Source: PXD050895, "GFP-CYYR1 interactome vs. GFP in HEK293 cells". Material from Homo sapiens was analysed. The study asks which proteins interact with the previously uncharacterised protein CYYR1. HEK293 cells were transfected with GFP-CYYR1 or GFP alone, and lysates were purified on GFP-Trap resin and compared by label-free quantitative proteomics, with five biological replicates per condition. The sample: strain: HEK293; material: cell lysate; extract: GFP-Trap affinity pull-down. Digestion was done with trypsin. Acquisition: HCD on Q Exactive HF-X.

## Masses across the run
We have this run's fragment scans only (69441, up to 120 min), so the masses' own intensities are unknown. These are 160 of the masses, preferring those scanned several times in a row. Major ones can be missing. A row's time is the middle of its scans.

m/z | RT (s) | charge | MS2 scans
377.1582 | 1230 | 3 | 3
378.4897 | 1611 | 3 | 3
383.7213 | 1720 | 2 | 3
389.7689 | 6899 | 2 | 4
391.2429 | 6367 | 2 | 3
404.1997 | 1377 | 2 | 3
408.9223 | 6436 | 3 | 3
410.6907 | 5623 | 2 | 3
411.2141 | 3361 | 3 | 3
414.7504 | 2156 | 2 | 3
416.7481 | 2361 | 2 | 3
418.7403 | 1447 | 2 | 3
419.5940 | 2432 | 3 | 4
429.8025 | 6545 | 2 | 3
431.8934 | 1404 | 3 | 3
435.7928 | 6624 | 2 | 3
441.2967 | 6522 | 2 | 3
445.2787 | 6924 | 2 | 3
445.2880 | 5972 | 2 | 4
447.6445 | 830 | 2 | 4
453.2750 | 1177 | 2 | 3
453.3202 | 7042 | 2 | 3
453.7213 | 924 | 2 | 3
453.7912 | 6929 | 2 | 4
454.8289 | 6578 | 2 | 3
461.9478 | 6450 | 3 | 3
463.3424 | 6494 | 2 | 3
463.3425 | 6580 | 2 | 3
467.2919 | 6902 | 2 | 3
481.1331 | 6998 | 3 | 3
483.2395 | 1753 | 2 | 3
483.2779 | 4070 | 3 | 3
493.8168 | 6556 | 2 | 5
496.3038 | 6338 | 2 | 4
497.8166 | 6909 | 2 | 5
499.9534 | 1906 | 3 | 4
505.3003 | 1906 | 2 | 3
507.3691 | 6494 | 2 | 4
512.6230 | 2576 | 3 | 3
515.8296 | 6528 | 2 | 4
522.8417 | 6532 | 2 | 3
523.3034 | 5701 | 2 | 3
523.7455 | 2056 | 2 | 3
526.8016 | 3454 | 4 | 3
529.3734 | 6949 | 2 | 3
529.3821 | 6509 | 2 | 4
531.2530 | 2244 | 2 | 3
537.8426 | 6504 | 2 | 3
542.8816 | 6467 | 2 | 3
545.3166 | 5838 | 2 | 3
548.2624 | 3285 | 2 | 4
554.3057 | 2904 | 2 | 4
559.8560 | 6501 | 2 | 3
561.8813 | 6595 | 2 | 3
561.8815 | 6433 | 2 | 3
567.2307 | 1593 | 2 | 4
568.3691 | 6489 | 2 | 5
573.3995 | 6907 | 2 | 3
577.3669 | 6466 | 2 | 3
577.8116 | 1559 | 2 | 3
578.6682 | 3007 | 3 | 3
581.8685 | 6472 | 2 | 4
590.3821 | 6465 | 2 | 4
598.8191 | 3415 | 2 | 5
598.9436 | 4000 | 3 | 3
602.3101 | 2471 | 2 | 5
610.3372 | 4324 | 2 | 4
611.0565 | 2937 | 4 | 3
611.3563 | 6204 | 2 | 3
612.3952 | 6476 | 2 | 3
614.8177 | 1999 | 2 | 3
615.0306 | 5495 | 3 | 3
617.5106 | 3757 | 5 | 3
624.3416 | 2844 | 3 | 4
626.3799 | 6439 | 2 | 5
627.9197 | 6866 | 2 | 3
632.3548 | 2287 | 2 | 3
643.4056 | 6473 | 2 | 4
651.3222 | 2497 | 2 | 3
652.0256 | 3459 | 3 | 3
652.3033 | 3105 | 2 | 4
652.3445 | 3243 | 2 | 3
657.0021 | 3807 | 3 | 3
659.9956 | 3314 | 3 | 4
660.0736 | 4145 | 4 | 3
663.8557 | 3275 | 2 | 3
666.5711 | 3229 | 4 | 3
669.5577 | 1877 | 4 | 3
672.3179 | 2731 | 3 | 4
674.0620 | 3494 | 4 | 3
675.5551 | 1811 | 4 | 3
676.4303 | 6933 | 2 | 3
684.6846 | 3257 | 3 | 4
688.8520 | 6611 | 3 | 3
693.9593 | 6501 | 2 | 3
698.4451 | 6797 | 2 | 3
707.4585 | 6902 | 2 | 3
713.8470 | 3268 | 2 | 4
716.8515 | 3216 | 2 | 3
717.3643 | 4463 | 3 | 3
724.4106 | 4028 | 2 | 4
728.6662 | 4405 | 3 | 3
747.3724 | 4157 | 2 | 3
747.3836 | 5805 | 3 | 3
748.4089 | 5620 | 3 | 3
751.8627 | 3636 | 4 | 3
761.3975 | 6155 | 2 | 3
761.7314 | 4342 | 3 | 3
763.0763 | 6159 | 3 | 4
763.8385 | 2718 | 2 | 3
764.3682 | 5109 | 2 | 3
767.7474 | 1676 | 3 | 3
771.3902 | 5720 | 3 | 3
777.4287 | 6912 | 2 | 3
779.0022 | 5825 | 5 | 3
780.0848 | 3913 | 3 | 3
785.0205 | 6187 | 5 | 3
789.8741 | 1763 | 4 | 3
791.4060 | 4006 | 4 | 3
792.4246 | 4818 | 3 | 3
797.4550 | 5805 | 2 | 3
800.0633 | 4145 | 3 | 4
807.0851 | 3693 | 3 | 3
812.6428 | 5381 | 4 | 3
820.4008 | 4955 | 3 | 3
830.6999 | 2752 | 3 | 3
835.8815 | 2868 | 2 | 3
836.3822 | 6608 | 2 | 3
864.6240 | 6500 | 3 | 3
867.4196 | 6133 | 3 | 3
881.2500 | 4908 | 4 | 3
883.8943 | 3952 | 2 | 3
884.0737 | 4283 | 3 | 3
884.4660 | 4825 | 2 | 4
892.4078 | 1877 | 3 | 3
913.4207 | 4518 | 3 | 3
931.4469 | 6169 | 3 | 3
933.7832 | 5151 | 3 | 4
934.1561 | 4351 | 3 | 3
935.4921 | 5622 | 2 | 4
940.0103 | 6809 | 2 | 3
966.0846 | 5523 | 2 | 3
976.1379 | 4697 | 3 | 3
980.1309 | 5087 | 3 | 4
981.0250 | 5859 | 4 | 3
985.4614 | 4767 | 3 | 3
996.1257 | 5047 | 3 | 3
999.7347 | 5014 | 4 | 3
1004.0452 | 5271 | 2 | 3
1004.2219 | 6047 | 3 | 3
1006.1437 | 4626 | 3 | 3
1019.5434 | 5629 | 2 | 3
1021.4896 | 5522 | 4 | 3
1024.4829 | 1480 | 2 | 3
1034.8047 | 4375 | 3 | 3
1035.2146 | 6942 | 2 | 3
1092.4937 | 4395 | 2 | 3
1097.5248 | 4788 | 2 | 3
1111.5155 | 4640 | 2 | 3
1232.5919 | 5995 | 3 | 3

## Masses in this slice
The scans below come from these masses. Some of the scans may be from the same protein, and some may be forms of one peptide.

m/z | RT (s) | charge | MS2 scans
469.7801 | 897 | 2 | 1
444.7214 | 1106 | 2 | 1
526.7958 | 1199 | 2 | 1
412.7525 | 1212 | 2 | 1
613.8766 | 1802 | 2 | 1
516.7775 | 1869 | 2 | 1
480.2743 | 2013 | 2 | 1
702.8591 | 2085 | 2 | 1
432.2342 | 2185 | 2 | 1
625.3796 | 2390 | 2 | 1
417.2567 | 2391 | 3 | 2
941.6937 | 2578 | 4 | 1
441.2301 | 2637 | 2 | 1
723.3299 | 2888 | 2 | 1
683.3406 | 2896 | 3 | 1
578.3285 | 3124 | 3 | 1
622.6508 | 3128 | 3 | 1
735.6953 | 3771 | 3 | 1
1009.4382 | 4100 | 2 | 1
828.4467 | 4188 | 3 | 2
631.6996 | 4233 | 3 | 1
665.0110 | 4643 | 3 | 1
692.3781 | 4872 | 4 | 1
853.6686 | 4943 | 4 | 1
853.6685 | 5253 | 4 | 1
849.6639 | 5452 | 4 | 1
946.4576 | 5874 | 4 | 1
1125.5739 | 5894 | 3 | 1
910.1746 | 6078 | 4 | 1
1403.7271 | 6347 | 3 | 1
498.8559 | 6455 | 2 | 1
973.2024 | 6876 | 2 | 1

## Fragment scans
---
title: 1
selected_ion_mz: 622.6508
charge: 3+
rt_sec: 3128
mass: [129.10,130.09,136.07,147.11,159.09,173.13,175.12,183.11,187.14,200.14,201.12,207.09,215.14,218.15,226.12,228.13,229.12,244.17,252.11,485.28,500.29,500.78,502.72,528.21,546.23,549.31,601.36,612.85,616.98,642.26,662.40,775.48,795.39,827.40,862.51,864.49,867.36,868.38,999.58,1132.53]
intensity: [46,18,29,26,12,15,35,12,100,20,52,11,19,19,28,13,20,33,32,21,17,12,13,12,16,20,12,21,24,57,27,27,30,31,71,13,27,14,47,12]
Ions assigned: y1 +R at 175.12, y4 +VQF at 549.31, y5 +L at 662.40, y6 +L at 775.48, y7 +S at 862.51, y8 +H at 999.58, y8 2+ at 500.29, y10 2+ +PQ at 612.85, b2 +HN at 252.11, b4 +EF at 528.21, b5 +N at 642.26, b7 +PQ at 867.36, b8 2+ +H at 502.72, b9 2+ +S at 546.23, precursor-NH3 3+ at 616.98, internal SL-CO at 173.13, internal SL-H2O at 183.11, internal VQ-CO at 200.14, internal SL at 201.12, internal PQ at 226.12, internal VQ at 228.13
Best match: HNEFNPQHSLLVQFR, 99%
Source protein: Mothers against decapentaplegic homolog 5 (SMAD5, Q99717)

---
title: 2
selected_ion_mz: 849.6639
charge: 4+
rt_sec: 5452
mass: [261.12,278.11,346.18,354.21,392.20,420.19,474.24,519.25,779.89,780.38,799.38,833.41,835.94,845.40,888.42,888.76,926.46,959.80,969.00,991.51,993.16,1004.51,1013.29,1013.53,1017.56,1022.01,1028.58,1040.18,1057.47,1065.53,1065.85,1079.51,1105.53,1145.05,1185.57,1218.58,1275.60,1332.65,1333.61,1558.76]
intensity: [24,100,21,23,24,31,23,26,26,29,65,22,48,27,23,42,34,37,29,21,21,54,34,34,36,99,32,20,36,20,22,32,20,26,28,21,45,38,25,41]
Ions assigned: y4 at 392.20, y7 +PYF at 799.38, y9 +EE at 1057.47, y10 +K at 1185.57, y13 +PYL at 1558.76, y13 2+ at 779.89, y14 2+ +M at 845.40, y17 2+ +PQK at 1022.01, y18 2+ +D at 1079.51, y19 2+ +M at 1145.05, y20 2+ +F at 1218.58, y21 2+ +N at 1275.60, y22 3+ +L at 888.42, y24 3+ +TL at 959.80, b4 at 420.19, b5 +V at 519.25, internal PY at 261.12, internal YN at 278.11, internal PQK at 354.21, y13 2+ isotope at 780.38, y22 3+ isotope at 888.76
Best match: AAYNVTLLNFMDPQKMPYLKEEPYFGMGK, 99%
Source protein: Alpha-ketoglutarate-dependent dioxygenase FTO (FTO, Q9C0B1)

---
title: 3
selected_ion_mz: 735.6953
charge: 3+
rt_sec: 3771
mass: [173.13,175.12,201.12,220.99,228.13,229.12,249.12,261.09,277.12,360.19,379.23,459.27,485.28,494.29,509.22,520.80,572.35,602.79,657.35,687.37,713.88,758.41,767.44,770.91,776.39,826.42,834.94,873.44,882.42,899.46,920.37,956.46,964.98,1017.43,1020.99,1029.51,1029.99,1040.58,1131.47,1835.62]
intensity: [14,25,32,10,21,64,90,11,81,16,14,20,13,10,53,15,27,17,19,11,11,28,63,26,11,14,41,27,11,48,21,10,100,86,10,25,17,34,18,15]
Ions assigned: y1 +R at 175.12, y4 +NGL at 459.27, y5 +I at 572.35, y6 +D at 687.37, y7 +A at 758.41, y8 +D at 873.44, y10 +GV at 1029.51, y12 2+ +RQ at 657.35, y13 2+ +L at 713.88, y14 2+ +N at 770.91, y15 2+ +Q at 834.94, y16 2+ +E at 899.46, y17 2+ +M at 964.98, b2 +FE at 277.12, y15-NH3 2+ at 826.42, y17-NH3 2+ at 956.46, y18-NH3 2+ at 1020.99, a2 at 249.12, internal DI-CO at 201.12, internal NL at 228.13, internal DI at 229.12, internal EM at 261.09
Best match: FEMEQNLRQGVDADINGLR, 99%
Source protein: Keratin, type I cytoskeletal 9 (KRT9, P35527) (or a close relative), a common contaminant

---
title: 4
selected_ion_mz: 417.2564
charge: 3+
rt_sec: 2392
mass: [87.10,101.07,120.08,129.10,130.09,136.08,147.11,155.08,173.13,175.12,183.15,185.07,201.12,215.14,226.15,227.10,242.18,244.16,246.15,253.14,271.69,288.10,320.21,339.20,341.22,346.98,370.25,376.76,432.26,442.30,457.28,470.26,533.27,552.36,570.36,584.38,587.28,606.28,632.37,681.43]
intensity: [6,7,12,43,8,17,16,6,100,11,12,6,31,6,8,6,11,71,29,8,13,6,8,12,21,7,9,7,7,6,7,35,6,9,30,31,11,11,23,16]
Ions assigned: y1 +K at 147.11, y2 +P at 244.16, y4 +PE at 470.26, b2 +SL at 201.12, b4 +LK at 442.30, b5 +Q at 570.36, y1-H2O at 129.10, y1-NH3 at 130.09, y2-H2O at 226.15, a2 at 173.13, internal PE at 227.10, internal QPI at 339.20, imm Q at 101.07
Best match: SLLKQPIPEPK, 99%
Source protein: Midasin (MDN1, Q9NU22)
Probable second peptide in the scan: LKQSLPPGLAVK, 3+, precursor 417.60. Ions: b2 at 242.18, b3 at 370.25, b4 at 457.28, y6 at 584.38, y7 at 681.43

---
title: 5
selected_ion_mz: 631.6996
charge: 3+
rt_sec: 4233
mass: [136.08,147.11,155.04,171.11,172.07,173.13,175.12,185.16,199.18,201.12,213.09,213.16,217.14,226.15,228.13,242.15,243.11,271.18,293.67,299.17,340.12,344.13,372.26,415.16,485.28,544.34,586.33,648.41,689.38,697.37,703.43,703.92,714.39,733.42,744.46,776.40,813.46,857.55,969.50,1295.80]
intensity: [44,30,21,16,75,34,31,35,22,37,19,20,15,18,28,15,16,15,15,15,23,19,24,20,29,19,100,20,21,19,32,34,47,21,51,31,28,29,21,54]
Ions assigned: y1 +K at 147.11, y3 +PK at 372.26, y5 +TA at 544.34, y7 +SL at 744.46, y8 +I at 857.55, y12 at 1295.80, y12 2+ at 648.41, b2 +GN at 172.07, b3 +A at 243.11, y13-H2O 2+ at 703.43, y13-NH3 2+ at 703.92, b2-NH3 at 155.04, b5-NH3 at 340.12, internal GGI at 228.13, internal GIQ at 299.17
Best match: GNAGGIQPDLLISLTAPKK, 90%
Source protein: NAD(P)H-hydrate epimerase (NAXE, Q8NCW5)

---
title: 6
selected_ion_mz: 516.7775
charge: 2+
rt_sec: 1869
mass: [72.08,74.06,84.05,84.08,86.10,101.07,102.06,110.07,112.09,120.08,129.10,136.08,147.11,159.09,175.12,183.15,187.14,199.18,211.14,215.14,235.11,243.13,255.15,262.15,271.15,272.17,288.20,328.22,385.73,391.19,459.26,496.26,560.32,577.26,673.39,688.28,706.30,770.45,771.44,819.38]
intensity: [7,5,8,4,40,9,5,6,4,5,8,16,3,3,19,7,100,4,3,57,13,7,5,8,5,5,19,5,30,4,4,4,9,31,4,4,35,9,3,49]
Ions assigned: y1 +R at 175.12, y5 at 560.32, y7 +PI at 770.45, y7 2+ at 385.73, y8 2+ +F at 459.26, a2 at 235.11, imm E-H2O at 84.05, imm K-NH3 at 84.08, imm L/I at 86.10, imm E at 102.06, imm R-NH3 at 112.09, imm F at 120.08
Best match: DFPIAKGER, 99%
Source protein: Carbonic anhydrase 2 (CA2, P00918)
Probable second peptide in the scan: TLLEGEESR, 2+, precursor 517.26. Ions: b2 at 215.14, y2 at 262.15, b3 at 328.22, y3 at 391.19, y5 at 577.26, y6 at 706.30, y7 at 819.38

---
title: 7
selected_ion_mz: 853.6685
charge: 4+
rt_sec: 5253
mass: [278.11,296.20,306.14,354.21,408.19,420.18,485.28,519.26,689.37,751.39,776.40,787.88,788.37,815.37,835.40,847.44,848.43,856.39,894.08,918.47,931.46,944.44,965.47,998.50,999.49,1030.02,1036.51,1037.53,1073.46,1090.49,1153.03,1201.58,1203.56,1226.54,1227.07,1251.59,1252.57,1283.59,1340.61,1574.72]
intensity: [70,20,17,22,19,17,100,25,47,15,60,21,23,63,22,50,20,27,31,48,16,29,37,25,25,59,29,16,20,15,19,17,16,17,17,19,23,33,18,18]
Against scan 2, the neutral mass is about 16.02 Da heavier. Recurring here: that scan's b4 and b5. Moved by the same mass, divided by the ion's charge: scan 2's y10 to 1201.58, y13 2+ to 787.88, y17 2+ to 1030.02, y21 2+ to 1283.59.
Ions assigned: y4 at 408.19, y7 +PYF at 815.37, y9 +EE at 1073.46, y10 +K at 1201.58, y13 2+ +PYL at 787.88, y17 2+ at 1030.02, y19 2+ +MD at 1153.03, y21 2+ +NF at 1283.59, y23 3+ +LL at 931.46, b3 +AAY at 306.14, b4 +N at 420.18, b5 +V at 519.26, y21-CH4SO 2+ at 1251.59, internal PQK at 354.21
Best match: AAYNVTLLNFMDPQKMPYLKEEPYFGM[+15.9949]GK, 90%
Source protein: Alpha-ketoglutarate-dependent dioxygenase FTO (FTO, Q9C0B1)

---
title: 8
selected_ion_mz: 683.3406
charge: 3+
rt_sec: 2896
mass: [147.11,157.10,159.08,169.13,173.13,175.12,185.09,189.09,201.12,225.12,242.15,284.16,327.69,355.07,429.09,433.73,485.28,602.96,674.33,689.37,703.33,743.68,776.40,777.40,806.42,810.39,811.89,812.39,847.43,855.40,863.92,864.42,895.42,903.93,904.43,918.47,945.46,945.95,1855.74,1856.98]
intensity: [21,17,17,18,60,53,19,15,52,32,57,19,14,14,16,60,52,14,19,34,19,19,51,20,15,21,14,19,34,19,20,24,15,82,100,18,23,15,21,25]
Ions assigned: y1 +R at 175.12, y11 2+ at 674.33, y14 2+ +STS at 811.89, y15 2+ +S at 855.40, y16 2+ +P at 903.93, y16 3+ at 602.96, b2 +LQ at 242.15, y16-NH3 2+ at 895.42, b2-NH3 at 225.12, b8-H2O at 812.39, y16 2+ isotope at 904.43
Best match: LQPSSTSESMDQLLNKNR, 90%
Source protein: Ataxin-2 (ATXN2, Q99700)

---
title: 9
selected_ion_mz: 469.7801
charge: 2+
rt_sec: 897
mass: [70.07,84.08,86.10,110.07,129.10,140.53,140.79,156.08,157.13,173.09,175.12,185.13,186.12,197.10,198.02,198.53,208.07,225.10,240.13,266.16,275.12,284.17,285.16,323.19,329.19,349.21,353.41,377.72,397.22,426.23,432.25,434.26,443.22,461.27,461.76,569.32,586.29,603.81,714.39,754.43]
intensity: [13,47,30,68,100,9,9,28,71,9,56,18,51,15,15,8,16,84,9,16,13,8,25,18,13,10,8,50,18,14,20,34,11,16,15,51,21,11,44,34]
Ions assigned: y1 +R at 175.12, y3 +KE at 432.25, y4 +H at 569.32, y4 2+ at 285.16, y5 2+ +K at 349.21, y6 +G at 754.43, y6 2+ at 377.72, y7 2+ +L at 434.26, b2 +AL at 185.13, a2 at 157.13, precursor-NH3 2+ at 461.27, internal GK at 186.12, internal KH at 266.16, imm K-NH3 at 84.08, imm L/I at 86.10, imm H at 110.07
Best match: ALGKHKER, 95%
Source protein: Heterogeneous nuclear ribonucleoprotein F (HNRNPF, P52597) (or a close relative)

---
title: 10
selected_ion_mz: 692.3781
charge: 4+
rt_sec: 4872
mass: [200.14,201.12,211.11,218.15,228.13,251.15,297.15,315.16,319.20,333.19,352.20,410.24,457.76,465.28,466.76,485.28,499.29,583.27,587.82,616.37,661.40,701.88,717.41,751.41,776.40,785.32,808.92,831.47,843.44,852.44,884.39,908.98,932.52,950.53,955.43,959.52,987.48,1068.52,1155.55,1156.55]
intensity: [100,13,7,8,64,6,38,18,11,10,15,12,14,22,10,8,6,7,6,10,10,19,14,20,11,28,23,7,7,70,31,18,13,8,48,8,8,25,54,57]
Ions assigned: y2 +AK at 218.15, y3 +T at 319.20, y6 +PSI at 616.37, y7 +T at 717.41, y11 2+ at 587.82, y13 2+ +LD at 701.88, y14 2+ +V at 751.41, y15 2+ +D at 808.92, y16 2+ +S at 852.44, y17 2+ +L at 908.98, y18 2+ +T at 959.52, b3 +TLH at 352.20, b4 +L at 465.28, b6 +PV at 661.40, b9 +STT at 950.53, y2-H2O at 200.14, y2-NH3 at 201.12, y16-H2O 2+ at 843.44, b8-H2O at 831.47, b9-H2O at 932.52, b9-H2O 2+ at 466.76
Best match: TLHLPVSTTLSDVLDRVSDTPSITAK, 99%
Source protein: Dual E2 ubiquitin-conjugating enzyme/E3 ubiquitin-protein ligase BIRC6 (BIRC6, Q9NR09)
Probable second peptide in the scan: NLSLAVSDCFWK, 2+, precursor 691.84. Ions: b2 at 228.13, b3 at 315.16, y2 at 333.19, b5 at 499.29, y4 at 583.27, y7 at 884.39, y8 at 955.43, y9 at 1068.52, y10 at 1155.55

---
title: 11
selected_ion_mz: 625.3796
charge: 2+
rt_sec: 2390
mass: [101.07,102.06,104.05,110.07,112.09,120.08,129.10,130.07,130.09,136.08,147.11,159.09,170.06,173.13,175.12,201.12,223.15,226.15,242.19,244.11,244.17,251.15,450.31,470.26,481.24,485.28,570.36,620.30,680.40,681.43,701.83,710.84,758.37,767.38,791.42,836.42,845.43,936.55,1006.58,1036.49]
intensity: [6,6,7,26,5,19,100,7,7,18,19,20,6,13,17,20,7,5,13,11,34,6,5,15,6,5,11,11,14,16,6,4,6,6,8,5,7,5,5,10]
Same neutral mass as scan 4, at another charge and at about the same time. The peaks in common include scan 4's b2, b5, y1, y2 and y4.
Ions assigned: y1 +K at 147.11, y2 +P at 244.17, y4 +PE at 470.26, y6 +PI at 680.40, y8 +KQ at 936.55, b2 +SL at 201.12, b5 +LKQ at 570.36, b9 at 1006.58, y1-H2O at 129.10, y1-NH3 at 130.09, y2-H2O at 226.15, y7-NH3 at 791.42, a2 at 173.13, imm Q at 101.07, imm E at 102.06
Best match: SLLKQPIPEPK, 99%
Source protein: Midasin (MDN1, Q9NU22)

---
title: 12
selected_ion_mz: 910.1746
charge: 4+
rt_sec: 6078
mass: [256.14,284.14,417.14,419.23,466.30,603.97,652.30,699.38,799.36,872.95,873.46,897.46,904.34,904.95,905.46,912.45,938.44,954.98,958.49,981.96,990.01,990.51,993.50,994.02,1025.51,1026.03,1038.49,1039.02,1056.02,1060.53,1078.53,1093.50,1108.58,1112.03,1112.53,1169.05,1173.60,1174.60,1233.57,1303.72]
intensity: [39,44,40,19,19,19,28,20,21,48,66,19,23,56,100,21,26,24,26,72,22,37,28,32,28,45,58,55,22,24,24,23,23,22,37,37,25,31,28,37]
Ions assigned: y5 at 699.38, y17 2+ at 938.44, y18 2+ +S at 981.96, y19 2+ +L at 1038.49, y20 2+ +F at 1112.03, y21 2+ +N at 1169.05, y11-H2O at 1173.60, y20 2+ isotope at 1112.53, y11-H2O isotope at 1174.60
Best match: GLPWSCSVEDVQNFLSDCTIHDGAAGVHFIYTR, 60%; something unlisted, 40%
Source protein: Heterogeneous nuclear ribonucleoprotein F (HNRNPF, P52597), if the peptide is right

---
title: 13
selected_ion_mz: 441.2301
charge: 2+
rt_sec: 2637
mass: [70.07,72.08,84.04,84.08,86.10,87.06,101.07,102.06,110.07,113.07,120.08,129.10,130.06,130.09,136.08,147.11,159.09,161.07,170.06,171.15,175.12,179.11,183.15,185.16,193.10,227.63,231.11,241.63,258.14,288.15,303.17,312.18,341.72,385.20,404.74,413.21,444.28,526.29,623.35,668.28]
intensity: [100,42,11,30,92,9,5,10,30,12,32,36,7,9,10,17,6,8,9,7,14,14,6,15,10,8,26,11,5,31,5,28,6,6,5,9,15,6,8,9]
Ions assigned: y1 +K at 147.11, y3 +HE at 413.21, y4 +L at 526.29, y5 +P at 623.35, y5 2+ at 312.18, y1-H2O at 129.10, y1-NH3 at 130.09, y2-H2O at 258.14, y5-H2O 2+ at 303.17, a1 at 84.04, a2 at 231.11, imm P at 70.07, imm K-NH3 at 84.08, imm L/I at 86.10, imm Q at 101.07, imm E at 102.06, imm H at 110.07, imm F at 120.08
Best match: [-17.0265]-QFPLHEK, 98%
Source protein: Midasin (MDN1, Q9NU22)

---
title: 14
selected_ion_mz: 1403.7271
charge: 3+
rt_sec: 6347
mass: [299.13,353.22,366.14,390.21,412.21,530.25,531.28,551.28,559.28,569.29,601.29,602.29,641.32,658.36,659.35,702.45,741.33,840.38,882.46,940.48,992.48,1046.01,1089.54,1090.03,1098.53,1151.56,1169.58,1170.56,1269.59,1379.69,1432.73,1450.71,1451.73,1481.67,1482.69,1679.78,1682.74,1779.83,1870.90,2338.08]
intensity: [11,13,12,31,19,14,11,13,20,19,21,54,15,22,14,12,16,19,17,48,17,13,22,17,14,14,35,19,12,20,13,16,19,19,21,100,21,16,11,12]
Ions assigned: nothing assigned
Best match: unidentified

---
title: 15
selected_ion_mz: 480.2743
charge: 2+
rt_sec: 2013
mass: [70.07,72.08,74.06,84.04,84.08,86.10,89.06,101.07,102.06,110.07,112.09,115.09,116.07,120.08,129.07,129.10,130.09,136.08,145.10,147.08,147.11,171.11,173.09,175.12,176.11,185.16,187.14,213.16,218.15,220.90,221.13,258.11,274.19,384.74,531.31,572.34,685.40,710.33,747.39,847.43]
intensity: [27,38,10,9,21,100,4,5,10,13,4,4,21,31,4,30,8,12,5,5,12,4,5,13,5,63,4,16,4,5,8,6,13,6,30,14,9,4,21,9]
Ions assigned: y1 +K at 147.11, y5 at 531.31, y7 +TD at 747.39, b2 +VI at 213.16, y1-H2O at 129.10, y1-NH3 at 130.09, a2 at 185.16, imm P at 70.07, imm V at 72.08, imm T at 74.06, imm K-NH3 at 84.08, imm L/I at 86.10
Best match: VITDPSLSK, 90%
Source protein: Dual E2 ubiquitin-conjugating enzyme/E3 ubiquitin-protein ligase BIRC6 (BIRC6, Q9NR09)

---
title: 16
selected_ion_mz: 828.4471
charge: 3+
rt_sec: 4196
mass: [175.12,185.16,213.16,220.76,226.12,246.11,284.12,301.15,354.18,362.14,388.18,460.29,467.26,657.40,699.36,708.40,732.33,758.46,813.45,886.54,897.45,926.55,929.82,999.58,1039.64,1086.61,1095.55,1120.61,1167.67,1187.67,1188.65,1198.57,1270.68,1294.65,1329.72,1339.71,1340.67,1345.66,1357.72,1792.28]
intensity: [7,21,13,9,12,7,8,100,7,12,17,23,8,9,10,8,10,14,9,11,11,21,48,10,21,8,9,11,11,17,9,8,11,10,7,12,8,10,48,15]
Ions assigned: y1 +R at 175.12, y7 at 657.40, y8 +T at 758.46, y11 +GAL at 999.58, y12 +S at 1086.61, y13 +T at 1187.67, b12 2+ at 699.36
Best match: LRGKEDPWNSITSGALTGAVLAAR, 90%
Source protein: Mitochondrial import inner membrane translocase subunit Tim17-B (TIMM17B, O60830)

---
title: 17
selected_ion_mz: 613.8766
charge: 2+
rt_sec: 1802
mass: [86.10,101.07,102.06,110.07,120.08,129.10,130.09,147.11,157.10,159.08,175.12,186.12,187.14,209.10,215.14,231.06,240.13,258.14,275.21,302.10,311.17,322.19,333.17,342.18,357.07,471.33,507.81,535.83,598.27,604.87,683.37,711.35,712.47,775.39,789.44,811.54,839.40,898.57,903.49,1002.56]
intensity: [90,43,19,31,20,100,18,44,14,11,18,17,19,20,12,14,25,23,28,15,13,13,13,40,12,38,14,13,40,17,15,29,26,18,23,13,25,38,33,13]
Ions assigned: y1 +K at 147.11, y2 +K at 275.21, y4 +PV at 471.33, y6 +LQ at 712.47, y7 +V at 811.54, y8 +S at 898.57, y10 2+ +TA at 535.83, b2 +VG at 157.10, b3 +T at 258.14, y1-NH3 at 130.09, b3-H2O at 240.13, b4-H2O at 311.17, a2 at 129.10, precursor-H2O 2+ at 604.87, internal GT at 159.08, imm L/I at 86.10, imm Q at 101.07
Best match: VGTASVLQPVKK, 99%
Source protein: Transcriptional regulator QRICH1 (QRICH1, Q2TAL8)

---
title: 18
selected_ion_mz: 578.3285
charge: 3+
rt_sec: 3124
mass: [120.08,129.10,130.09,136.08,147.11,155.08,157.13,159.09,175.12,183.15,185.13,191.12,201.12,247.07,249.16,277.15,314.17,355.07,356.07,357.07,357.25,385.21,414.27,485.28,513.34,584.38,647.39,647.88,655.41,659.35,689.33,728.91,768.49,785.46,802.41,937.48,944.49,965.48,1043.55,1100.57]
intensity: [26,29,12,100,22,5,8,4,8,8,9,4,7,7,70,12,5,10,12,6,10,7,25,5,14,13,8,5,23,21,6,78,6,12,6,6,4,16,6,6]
Ions assigned: y1 +K at 147.11, y3 +PI at 357.25, y4 +G at 414.27, y5 +V at 513.34, y6 +A at 584.38, y7 +A at 655.41, y8 +I at 768.49, y13 2+ at 647.39, y14 2+ +Y at 728.91, y15 2+ +I at 785.46, b2 +YI at 277.15, b8 at 965.48, y1-H2O at 129.10, y1-NH3 at 130.09, a2 at 249.16, internal GP at 155.08, internal AI-CO at 157.13, internal AI at 185.13, imm Y at 136.08
Best match: YIYNRSPAIAAVGPIK, 99%
Source protein: Mitochondrial-processing peptidase subunit beta (PMPCB, O75439)

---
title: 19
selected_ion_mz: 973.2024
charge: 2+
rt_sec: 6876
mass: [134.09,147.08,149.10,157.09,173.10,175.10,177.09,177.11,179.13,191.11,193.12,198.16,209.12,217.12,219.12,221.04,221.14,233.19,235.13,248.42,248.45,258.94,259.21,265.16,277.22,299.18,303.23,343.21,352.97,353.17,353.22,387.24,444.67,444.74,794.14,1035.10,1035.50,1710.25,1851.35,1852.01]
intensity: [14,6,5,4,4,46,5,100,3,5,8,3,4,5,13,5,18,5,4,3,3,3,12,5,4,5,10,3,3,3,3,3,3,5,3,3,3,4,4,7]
Ions assigned: nothing assigned
Best match: not identified

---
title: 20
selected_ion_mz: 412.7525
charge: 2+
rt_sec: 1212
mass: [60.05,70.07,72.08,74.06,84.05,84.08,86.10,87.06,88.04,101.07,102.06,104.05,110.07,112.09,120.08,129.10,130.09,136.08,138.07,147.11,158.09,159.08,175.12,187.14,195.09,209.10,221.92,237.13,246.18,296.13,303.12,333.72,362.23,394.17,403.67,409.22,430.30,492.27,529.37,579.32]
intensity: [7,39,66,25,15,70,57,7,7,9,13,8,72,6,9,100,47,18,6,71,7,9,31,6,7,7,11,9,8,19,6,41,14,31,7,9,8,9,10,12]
Ions assigned: y1 +K at 147.11, y2 +V at 246.18, y4 +IA at 430.30, y5 +V at 529.37, y6 2+ +H at 333.72, y7 2+ +G at 362.23, b2 +TG at 159.08, b3 +H at 296.13, b6 +VIA at 579.32, y1-H2O at 129.10, y1-NH3 at 130.09, a1 at 74.06, internal GH at 195.09, internal HV at 237.13, imm V at 72.08, imm K-NH3 at 84.08, imm L/I at 86.10, imm H at 110.07
Best match: TGHVIAVK, 99%
Source protein: Dual specificity mitogen-activated protein kinase kinase 7 (MAP2K7, O14733)

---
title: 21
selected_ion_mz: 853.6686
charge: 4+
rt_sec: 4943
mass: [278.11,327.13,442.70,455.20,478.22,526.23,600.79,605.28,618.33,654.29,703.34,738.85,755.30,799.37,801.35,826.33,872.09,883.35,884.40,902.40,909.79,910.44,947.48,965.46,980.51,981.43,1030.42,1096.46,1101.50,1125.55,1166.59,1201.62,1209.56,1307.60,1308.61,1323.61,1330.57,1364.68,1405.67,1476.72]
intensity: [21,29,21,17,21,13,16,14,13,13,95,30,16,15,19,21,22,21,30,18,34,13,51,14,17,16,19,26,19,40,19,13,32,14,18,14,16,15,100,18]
Ions assigned: y7 at 799.37
Best match: AAYNVTLLNFMDPQKM[+15.9949]PYLKEEPYFGMGK, 30%; AAYNVTLLNFM[+15.9949]DPQKMPYLKEEPYFGMGK, 25%; something unlisted, 45%
Source protein: Alpha-ketoglutarate-dependent dioxygenase FTO (FTO, Q9C0B1), if the peptide is right

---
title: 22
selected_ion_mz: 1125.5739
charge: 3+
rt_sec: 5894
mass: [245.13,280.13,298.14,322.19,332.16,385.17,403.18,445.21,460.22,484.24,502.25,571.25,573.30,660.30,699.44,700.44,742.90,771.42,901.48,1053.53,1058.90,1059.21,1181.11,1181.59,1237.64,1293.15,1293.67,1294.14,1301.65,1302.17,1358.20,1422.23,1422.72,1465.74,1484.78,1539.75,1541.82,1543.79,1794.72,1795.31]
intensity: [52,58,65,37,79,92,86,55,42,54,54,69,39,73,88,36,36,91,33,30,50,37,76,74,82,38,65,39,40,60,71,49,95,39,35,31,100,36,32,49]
Ions assigned: y6 at 699.44, y13 at 1484.78, y13 2+ at 742.90, y14 +G at 1541.82, y14 2+ at 771.42, y16 2+ +FI at 901.48, y21 2+ at 1181.11, y22 2+ +L at 1237.64, y23 2+ +Q at 1301.65, y24 2+ +L at 1358.20, y26 2+ +GA at 1422.23, y27 2+ +S at 1465.74, b3 +[+42.0106]-ASP at 298.14, b4 +F at 445.21, b7 +SGA at 660.30, y23-NH3 2+ at 1293.15, b3-H2O at 280.13, b6-H2O at 571.25, internal PF at 245.13, internal SPF at 332.16, internal PFSGA at 460.22, internal PFSGAL at 573.30
Best match: [+42.0106]-ASPFSGALQLTDLDDFIGPSQECIKPVKVEK, 90%
Source protein: Cytosolic iron-sulfur assembly component 3 (CIAO3, Q9H6Q4)

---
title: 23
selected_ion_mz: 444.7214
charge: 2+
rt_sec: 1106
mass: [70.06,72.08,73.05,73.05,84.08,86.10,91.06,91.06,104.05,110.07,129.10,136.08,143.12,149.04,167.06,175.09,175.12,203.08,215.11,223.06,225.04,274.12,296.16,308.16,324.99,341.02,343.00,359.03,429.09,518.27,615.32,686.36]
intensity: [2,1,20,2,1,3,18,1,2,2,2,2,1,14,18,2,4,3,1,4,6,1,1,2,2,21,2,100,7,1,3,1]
Ions assigned: y1 +R at 175.12, y4 +SQQ at 518.27, y5 +P at 615.32, y5 2+ at 308.16, y6 +A at 686.36, b2 +MA at 203.08, b3 +A at 274.12, a2 at 175.09, imm P at 70.06, imm M at 104.05
Best match: MAAPSQQR, 90%
Source protein: Cytosolic iron-sulfur assembly component 3 (CIAO3, Q9H6Q4)

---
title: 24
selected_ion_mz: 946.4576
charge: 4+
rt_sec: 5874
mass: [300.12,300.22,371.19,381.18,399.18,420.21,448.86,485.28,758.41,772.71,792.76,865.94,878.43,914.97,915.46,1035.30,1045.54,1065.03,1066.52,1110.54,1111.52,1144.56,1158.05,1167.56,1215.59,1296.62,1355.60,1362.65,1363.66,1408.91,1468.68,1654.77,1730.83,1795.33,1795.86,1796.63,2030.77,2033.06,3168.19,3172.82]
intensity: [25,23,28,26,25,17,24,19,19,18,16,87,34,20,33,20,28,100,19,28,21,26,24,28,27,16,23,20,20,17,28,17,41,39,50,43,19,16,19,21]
Ions assigned: y10 at 1144.56, y11 +A at 1215.59, y12 +F at 1362.65, y16 2+ at 865.94, y17 2+ +V at 915.46, y20 2+ +PDS at 1065.03, y21 2+ +W at 1158.05, b10 at 1110.54, b11 +G at 1167.56, b13 +MG at 1355.60, b14 +L at 1468.68, b15 +W at 1654.77, b34-H2O 2+ at 1795.86, internal SVPS at 371.19, internal PDSV at 399.18, y12 isotope at 1363.66
Best match: AHETWGDSILGMGLWPDSVPSALFATEDSHLSTVR, 90%
Source protein: Midasin (MDN1, Q9NU22)

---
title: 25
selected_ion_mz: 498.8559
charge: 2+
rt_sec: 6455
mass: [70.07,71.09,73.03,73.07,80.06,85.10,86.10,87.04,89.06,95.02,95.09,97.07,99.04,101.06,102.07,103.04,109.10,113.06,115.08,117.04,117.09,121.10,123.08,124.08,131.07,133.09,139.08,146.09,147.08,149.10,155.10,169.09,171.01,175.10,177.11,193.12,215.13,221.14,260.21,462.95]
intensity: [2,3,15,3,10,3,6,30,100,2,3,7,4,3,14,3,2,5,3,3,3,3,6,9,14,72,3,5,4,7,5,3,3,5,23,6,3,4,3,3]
Ions assigned: nothing assigned
Best match: unidentified

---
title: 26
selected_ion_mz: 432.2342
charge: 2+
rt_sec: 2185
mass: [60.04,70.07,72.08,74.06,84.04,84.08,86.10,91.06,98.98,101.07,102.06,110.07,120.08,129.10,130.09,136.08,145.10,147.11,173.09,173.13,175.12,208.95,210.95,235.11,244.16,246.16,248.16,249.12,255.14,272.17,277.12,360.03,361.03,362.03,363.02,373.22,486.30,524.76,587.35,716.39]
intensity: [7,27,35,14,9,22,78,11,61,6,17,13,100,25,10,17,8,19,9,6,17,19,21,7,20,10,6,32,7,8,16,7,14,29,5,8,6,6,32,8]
Ions assigned: y1 +R at 175.12, y2 +P at 272.17, y3 +T at 373.22, y4 +L at 486.30, y5 +T at 587.35, y6 +E at 716.39, b2 +FE at 277.12, y2-NH3 at 255.14, a2 at 249.12, imm P at 70.07, imm T at 74.06, imm E-H2O at 84.04, imm L/I at 86.10, imm E at 102.06, imm F at 120.08
Best match: FETLTPR, 99%
Source protein: Dual E2 ubiquitin-conjugating enzyme/E3 ubiquitin-protein ligase BIRC6 (BIRC6, Q9NR09)

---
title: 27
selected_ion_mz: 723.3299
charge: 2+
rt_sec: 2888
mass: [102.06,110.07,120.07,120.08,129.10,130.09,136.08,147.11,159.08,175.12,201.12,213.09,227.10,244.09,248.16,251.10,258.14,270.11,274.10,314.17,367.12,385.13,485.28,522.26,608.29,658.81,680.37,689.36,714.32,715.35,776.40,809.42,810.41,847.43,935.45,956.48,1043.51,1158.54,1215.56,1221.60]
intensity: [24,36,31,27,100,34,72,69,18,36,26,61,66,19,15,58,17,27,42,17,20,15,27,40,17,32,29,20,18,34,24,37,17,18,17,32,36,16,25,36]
Ions assigned: y1 +K at 147.11, y5 at 680.37, y6 +E at 809.42, y7 +F at 956.48, y8 +S at 1043.51, y8 2+ at 522.26, y9 +D at 1158.54, y10 +G at 1215.56, y10 2+ at 608.29, y11 2+ +T at 658.81, y1-H2O at 129.10, y1-NH3 at 130.09, y2-H2O at 258.14, b2-H2O at 213.09, b3-H2O at 270.11, b4-H2O at 385.13, a1 at 102.06, precursor-H2O 2+ at 714.32, internal TG at 159.08, internal TGD at 274.10, imm F at 120.08
Best match: [+42.0106]-STGDSFETRFEK, 99%
Source protein: Rho-associated protein kinase 1 (ROCK1, Q13464)

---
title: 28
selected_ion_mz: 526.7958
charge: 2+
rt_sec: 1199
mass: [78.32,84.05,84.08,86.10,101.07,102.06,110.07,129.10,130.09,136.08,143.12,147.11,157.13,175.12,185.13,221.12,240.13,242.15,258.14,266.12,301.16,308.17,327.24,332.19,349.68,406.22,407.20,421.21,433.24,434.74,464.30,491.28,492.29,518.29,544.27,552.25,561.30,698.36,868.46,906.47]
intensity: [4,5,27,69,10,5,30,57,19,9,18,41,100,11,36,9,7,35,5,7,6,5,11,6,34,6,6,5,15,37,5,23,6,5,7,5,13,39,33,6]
Ions assigned: y1 +K at 147.11, y3 +GQ at 332.19, y4 +T at 433.24, y5 +Q at 561.30, y6 +H at 698.36, y6 2+ at 349.68, y7 2+ +I at 406.22, y8 +G at 868.46, y8 2+ at 434.74, y9 2+ +L at 491.28, b2 +AL at 185.13, b3 +G at 242.15, b5 +IH at 492.29, b9 at 906.47, y1-H2O at 129.10, y1-NH3 at 130.09, y2-NH3 at 258.14, y5-NH3 at 544.27, a2 at 157.13, a5 at 464.30, precursor-NH3 2+ at 518.29, internal HQ at 266.12, internal GIH at 308.17, imm Q-NH3 at 84.05, imm K-NH3 at 84.08, imm L/I at 86.10, imm Q at 101.07, imm H at 110.07
Best match: ALGIHQTGQK, 99%
Source protein: Transcriptional regulator QRICH1 (QRICH1, Q2TAL8)

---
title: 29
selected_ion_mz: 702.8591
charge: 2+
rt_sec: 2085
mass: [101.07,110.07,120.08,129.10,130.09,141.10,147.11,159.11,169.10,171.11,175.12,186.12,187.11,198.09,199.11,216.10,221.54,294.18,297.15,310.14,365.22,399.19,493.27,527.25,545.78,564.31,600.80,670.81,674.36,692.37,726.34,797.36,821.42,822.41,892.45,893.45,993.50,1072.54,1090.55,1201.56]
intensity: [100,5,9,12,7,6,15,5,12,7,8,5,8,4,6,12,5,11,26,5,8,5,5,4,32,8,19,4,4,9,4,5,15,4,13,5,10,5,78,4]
Ions assigned: y1 +K at 147.11, y2 +F at 294.18, y3 +A at 365.22, y4 +Q at 493.27, y5 +A at 564.31, y6 +Q at 692.37, y7 +E at 821.42, y8 +A at 892.45, y9 +T at 993.50, y10 +P at 1090.55, y10 2+ at 545.78, b2 +VS at 187.11, y1-H2O at 129.10, y1-NH3 at 130.09, y10-H2O at 1072.54, y11-H2O 2+ at 600.80, b2-H2O at 169.10, b3-H2O at 297.15, a2 at 159.11, internal PT-CO at 171.11, internal SQ-H2O at 198.09, internal PT at 199.11, internal SQ at 216.10, internal PTAE at 399.19, internal PTAEQ at 527.25, imm Q at 101.07, imm F at 120.08
Best match: VSQPTAEQAQAFK, 99%
Source protein: Serine/threonine-protein kinase A-Raf (ARAF, P10398)

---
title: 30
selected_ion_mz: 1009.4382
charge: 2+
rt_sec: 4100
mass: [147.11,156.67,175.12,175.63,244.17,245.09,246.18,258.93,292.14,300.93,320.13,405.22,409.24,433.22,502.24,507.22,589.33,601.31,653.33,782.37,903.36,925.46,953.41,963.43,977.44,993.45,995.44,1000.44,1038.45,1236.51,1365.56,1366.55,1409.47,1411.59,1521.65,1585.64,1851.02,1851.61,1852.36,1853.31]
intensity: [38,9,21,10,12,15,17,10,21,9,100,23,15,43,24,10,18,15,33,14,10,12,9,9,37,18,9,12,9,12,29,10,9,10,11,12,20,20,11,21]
Ions assigned: nothing assigned
Best match: no peptide assigned

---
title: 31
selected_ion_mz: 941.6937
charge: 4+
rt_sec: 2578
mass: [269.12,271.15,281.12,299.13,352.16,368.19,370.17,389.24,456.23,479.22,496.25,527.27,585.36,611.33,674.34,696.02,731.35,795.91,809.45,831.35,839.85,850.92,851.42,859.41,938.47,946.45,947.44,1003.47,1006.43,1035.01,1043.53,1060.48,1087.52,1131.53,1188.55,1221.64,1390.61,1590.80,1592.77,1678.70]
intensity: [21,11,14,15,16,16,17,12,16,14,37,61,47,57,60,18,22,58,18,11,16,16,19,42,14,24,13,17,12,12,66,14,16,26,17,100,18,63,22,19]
Ions assigned: y3 +LEK at 389.24, y5 +PV at 585.36, y7 +SH at 809.45, y11 at 1221.64, y11 2+ at 611.33, y15 at 1590.80, y15 2+ at 795.91, y20 2+ at 1043.53, y20 3+ at 696.02, b2 +NR at 271.15, b4 +NA at 456.23, b5 +A at 527.27, b6 +F at 674.34, b7 +G at 731.35, b8 +Q at 859.41, b9 +S at 946.45, b10 +G at 1003.47, b11 +G at 1060.48, b12 +A at 1131.53, b13 +G at 1188.55, b15 +SD at 1390.61, b18 +SNS at 1678.70, b18 2+ at 839.85, y16-H2O 2+ at 850.92, y16-NH3 2+ at 851.42, y20-NH3 2+ at 1035.01, b18-NH3 2+ at 831.35, internal PGN at 269.12, internal NSP-H2O at 281.12, internal NSP at 299.13, internal PGNV at 368.19, internal PNSA at 370.17, internal PGNVQ at 496.25
Best match: NRNAAFGQSGGAGSDSNSPGNVQPNSAPSVESHPVLEK, 90%
Source protein: YTH domain-containing family protein 1 (YTHDF1, Q9BYJ9)

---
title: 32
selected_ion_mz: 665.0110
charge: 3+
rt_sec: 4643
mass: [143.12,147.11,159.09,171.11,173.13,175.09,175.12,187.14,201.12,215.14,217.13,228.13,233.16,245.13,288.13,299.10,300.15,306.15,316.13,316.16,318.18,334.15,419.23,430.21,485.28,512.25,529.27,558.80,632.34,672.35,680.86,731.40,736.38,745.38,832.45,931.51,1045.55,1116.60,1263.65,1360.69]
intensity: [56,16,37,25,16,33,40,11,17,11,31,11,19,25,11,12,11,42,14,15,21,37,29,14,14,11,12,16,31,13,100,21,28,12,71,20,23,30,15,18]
Ions assigned: y1 +R at 175.12, y5 at 632.34, y6 +V at 731.40, y7 +T at 832.45, y8 +V at 931.51, y9 +N at 1045.55, y10 +A at 1116.60, y10 2+ at 558.80, y11 +F at 1263.65, y12 2+ +P at 680.86, y13 2+ +E at 745.38, b2 +GI at 171.11, b3 +F at 318.18, y4-H2O at 485.28, y12-NH3 2+ at 672.35, y13-H2O 2+ at 736.38, a2 at 143.12, internal VT-CO at 173.13, internal VT at 201.12, internal PF-CO at 217.13, internal PF at 245.13, internal WE-CO at 288.13, internal WE at 316.13, internal PFA at 316.16, internal FW at 334.15, internal PFAN at 430.21, internal PFANV at 529.27, imm W at 159.09
Best match: GIFWEPFANVTVEEAKR, 99%
Source protein: FIGNL1-interacting regulator of recombination and mitosis (FIRRM, Q9NSG2)

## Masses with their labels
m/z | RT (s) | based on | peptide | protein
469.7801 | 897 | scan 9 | ALGKHKER | HNRNPF (or a close relative)
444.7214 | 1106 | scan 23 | MAAPSQQR | CIAO3
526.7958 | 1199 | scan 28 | ALGIHQTGQK | QRICH1
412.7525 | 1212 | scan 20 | TGHVIAVK | MAP2K7
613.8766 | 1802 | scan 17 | VGTASVLQPVKK | QRICH1
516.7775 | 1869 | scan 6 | DFPIAKGER | CA2
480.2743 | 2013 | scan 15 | VITDPSLSK | BIRC6
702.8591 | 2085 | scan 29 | VSQPTAEQAQAFK | ARAF
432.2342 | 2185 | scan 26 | FETLTPR | BIRC6
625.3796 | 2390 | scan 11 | SLLKQPIPEPK | MDN1
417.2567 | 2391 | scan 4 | SLLKQPIPEPK | MDN1
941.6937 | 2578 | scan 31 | NRNAAFGQSGGAGSDSNSPGNVQPNSAPSVESHPVLEK | YTHDF1
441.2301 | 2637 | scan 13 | [-17.0265]-QFPLHEK | MDN1
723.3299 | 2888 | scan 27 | [+42.0106]-STGDSFETRFEK | ROCK1
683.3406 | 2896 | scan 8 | LQPSSTSESMDQLLNKNR | ATXN2
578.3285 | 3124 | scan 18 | YIYNRSPAIAAVGPIK | PMPCB
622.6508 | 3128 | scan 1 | HNEFNPQHSLLVQFR | SMAD5
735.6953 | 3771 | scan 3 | FEMEQNLRQGVDADINGLR | KRT9 (or a close relative), a contaminant
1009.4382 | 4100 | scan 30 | unassigned | -
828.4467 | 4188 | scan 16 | LRGKEDPWNSITSGALTGAVLAAR | TIMM17B
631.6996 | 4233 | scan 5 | GNAGGIQPDLLISLTAPKK | NAXE
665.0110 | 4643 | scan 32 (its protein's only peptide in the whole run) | GIFWEPFANVTVEEAKR | FIRRM (rests on one peptide)
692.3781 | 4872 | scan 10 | TLHLPVSTTLSDVLDRVSDTPSITAK | BIRC6
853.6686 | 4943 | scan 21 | AAYNVTLLNFMDPQKM[+15.9949]PYLKEEPYFGMGK (only a guess) | FTO, if the peptide is right
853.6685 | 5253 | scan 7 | AAYNVTLLNFMDPQKMPYLKEEPYFGM[+15.9949]GK | FTO
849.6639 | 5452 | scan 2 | AAYNVTLLNFMDPQKMPYLKEEPYFGMGK | FTO
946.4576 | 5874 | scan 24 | AHETWGDSILGMGLWPDSVPSALFATEDSHLSTVR | MDN1
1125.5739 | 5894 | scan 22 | [+42.0106]-ASPFSGALQLTDLDDFIGPSQECIKPVKVEK | CIAO3
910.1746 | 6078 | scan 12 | GLPWSCSVEDVQNFLSDCTIHDGAAGVHFIYTR (uncertain) | HNRNPF, if the peptide is right
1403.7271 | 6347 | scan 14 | unassigned | -
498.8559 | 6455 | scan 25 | unassigned | -
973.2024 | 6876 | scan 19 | unassigned | -

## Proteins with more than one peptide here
- Scans 4, 11, 13 and 24: 3 peptides of Midasin (MDN1, Q9NU22). These scans cover residues 1021-1031, 2421-2455 and 3577-3583 of its 5596 residues.
- Scans 10, 15 and 26: 3 peptides of Dual E2 ubiquitin-conjugating enzyme/E3 ubiquitin-protein ligase BIRC6 (BIRC6, Q9NR09). These scans cover residues 1031-1037, 3857-3882 and 4012-4020 of its 4857 residues.
- Scans 17 and 28: 2 peptides of Transcriptional regulator QRICH1 (QRICH1, Q2TAL8). These scans cover residues 236-247 and 673-682 of its 776 residues.
- Scans 22 and 23: 2 peptides of Cytosolic iron-sulfur assembly component 3 (CIAO3, Q9H6Q4). These scans cover residues 2-32 and 103-110 of its 476 residues.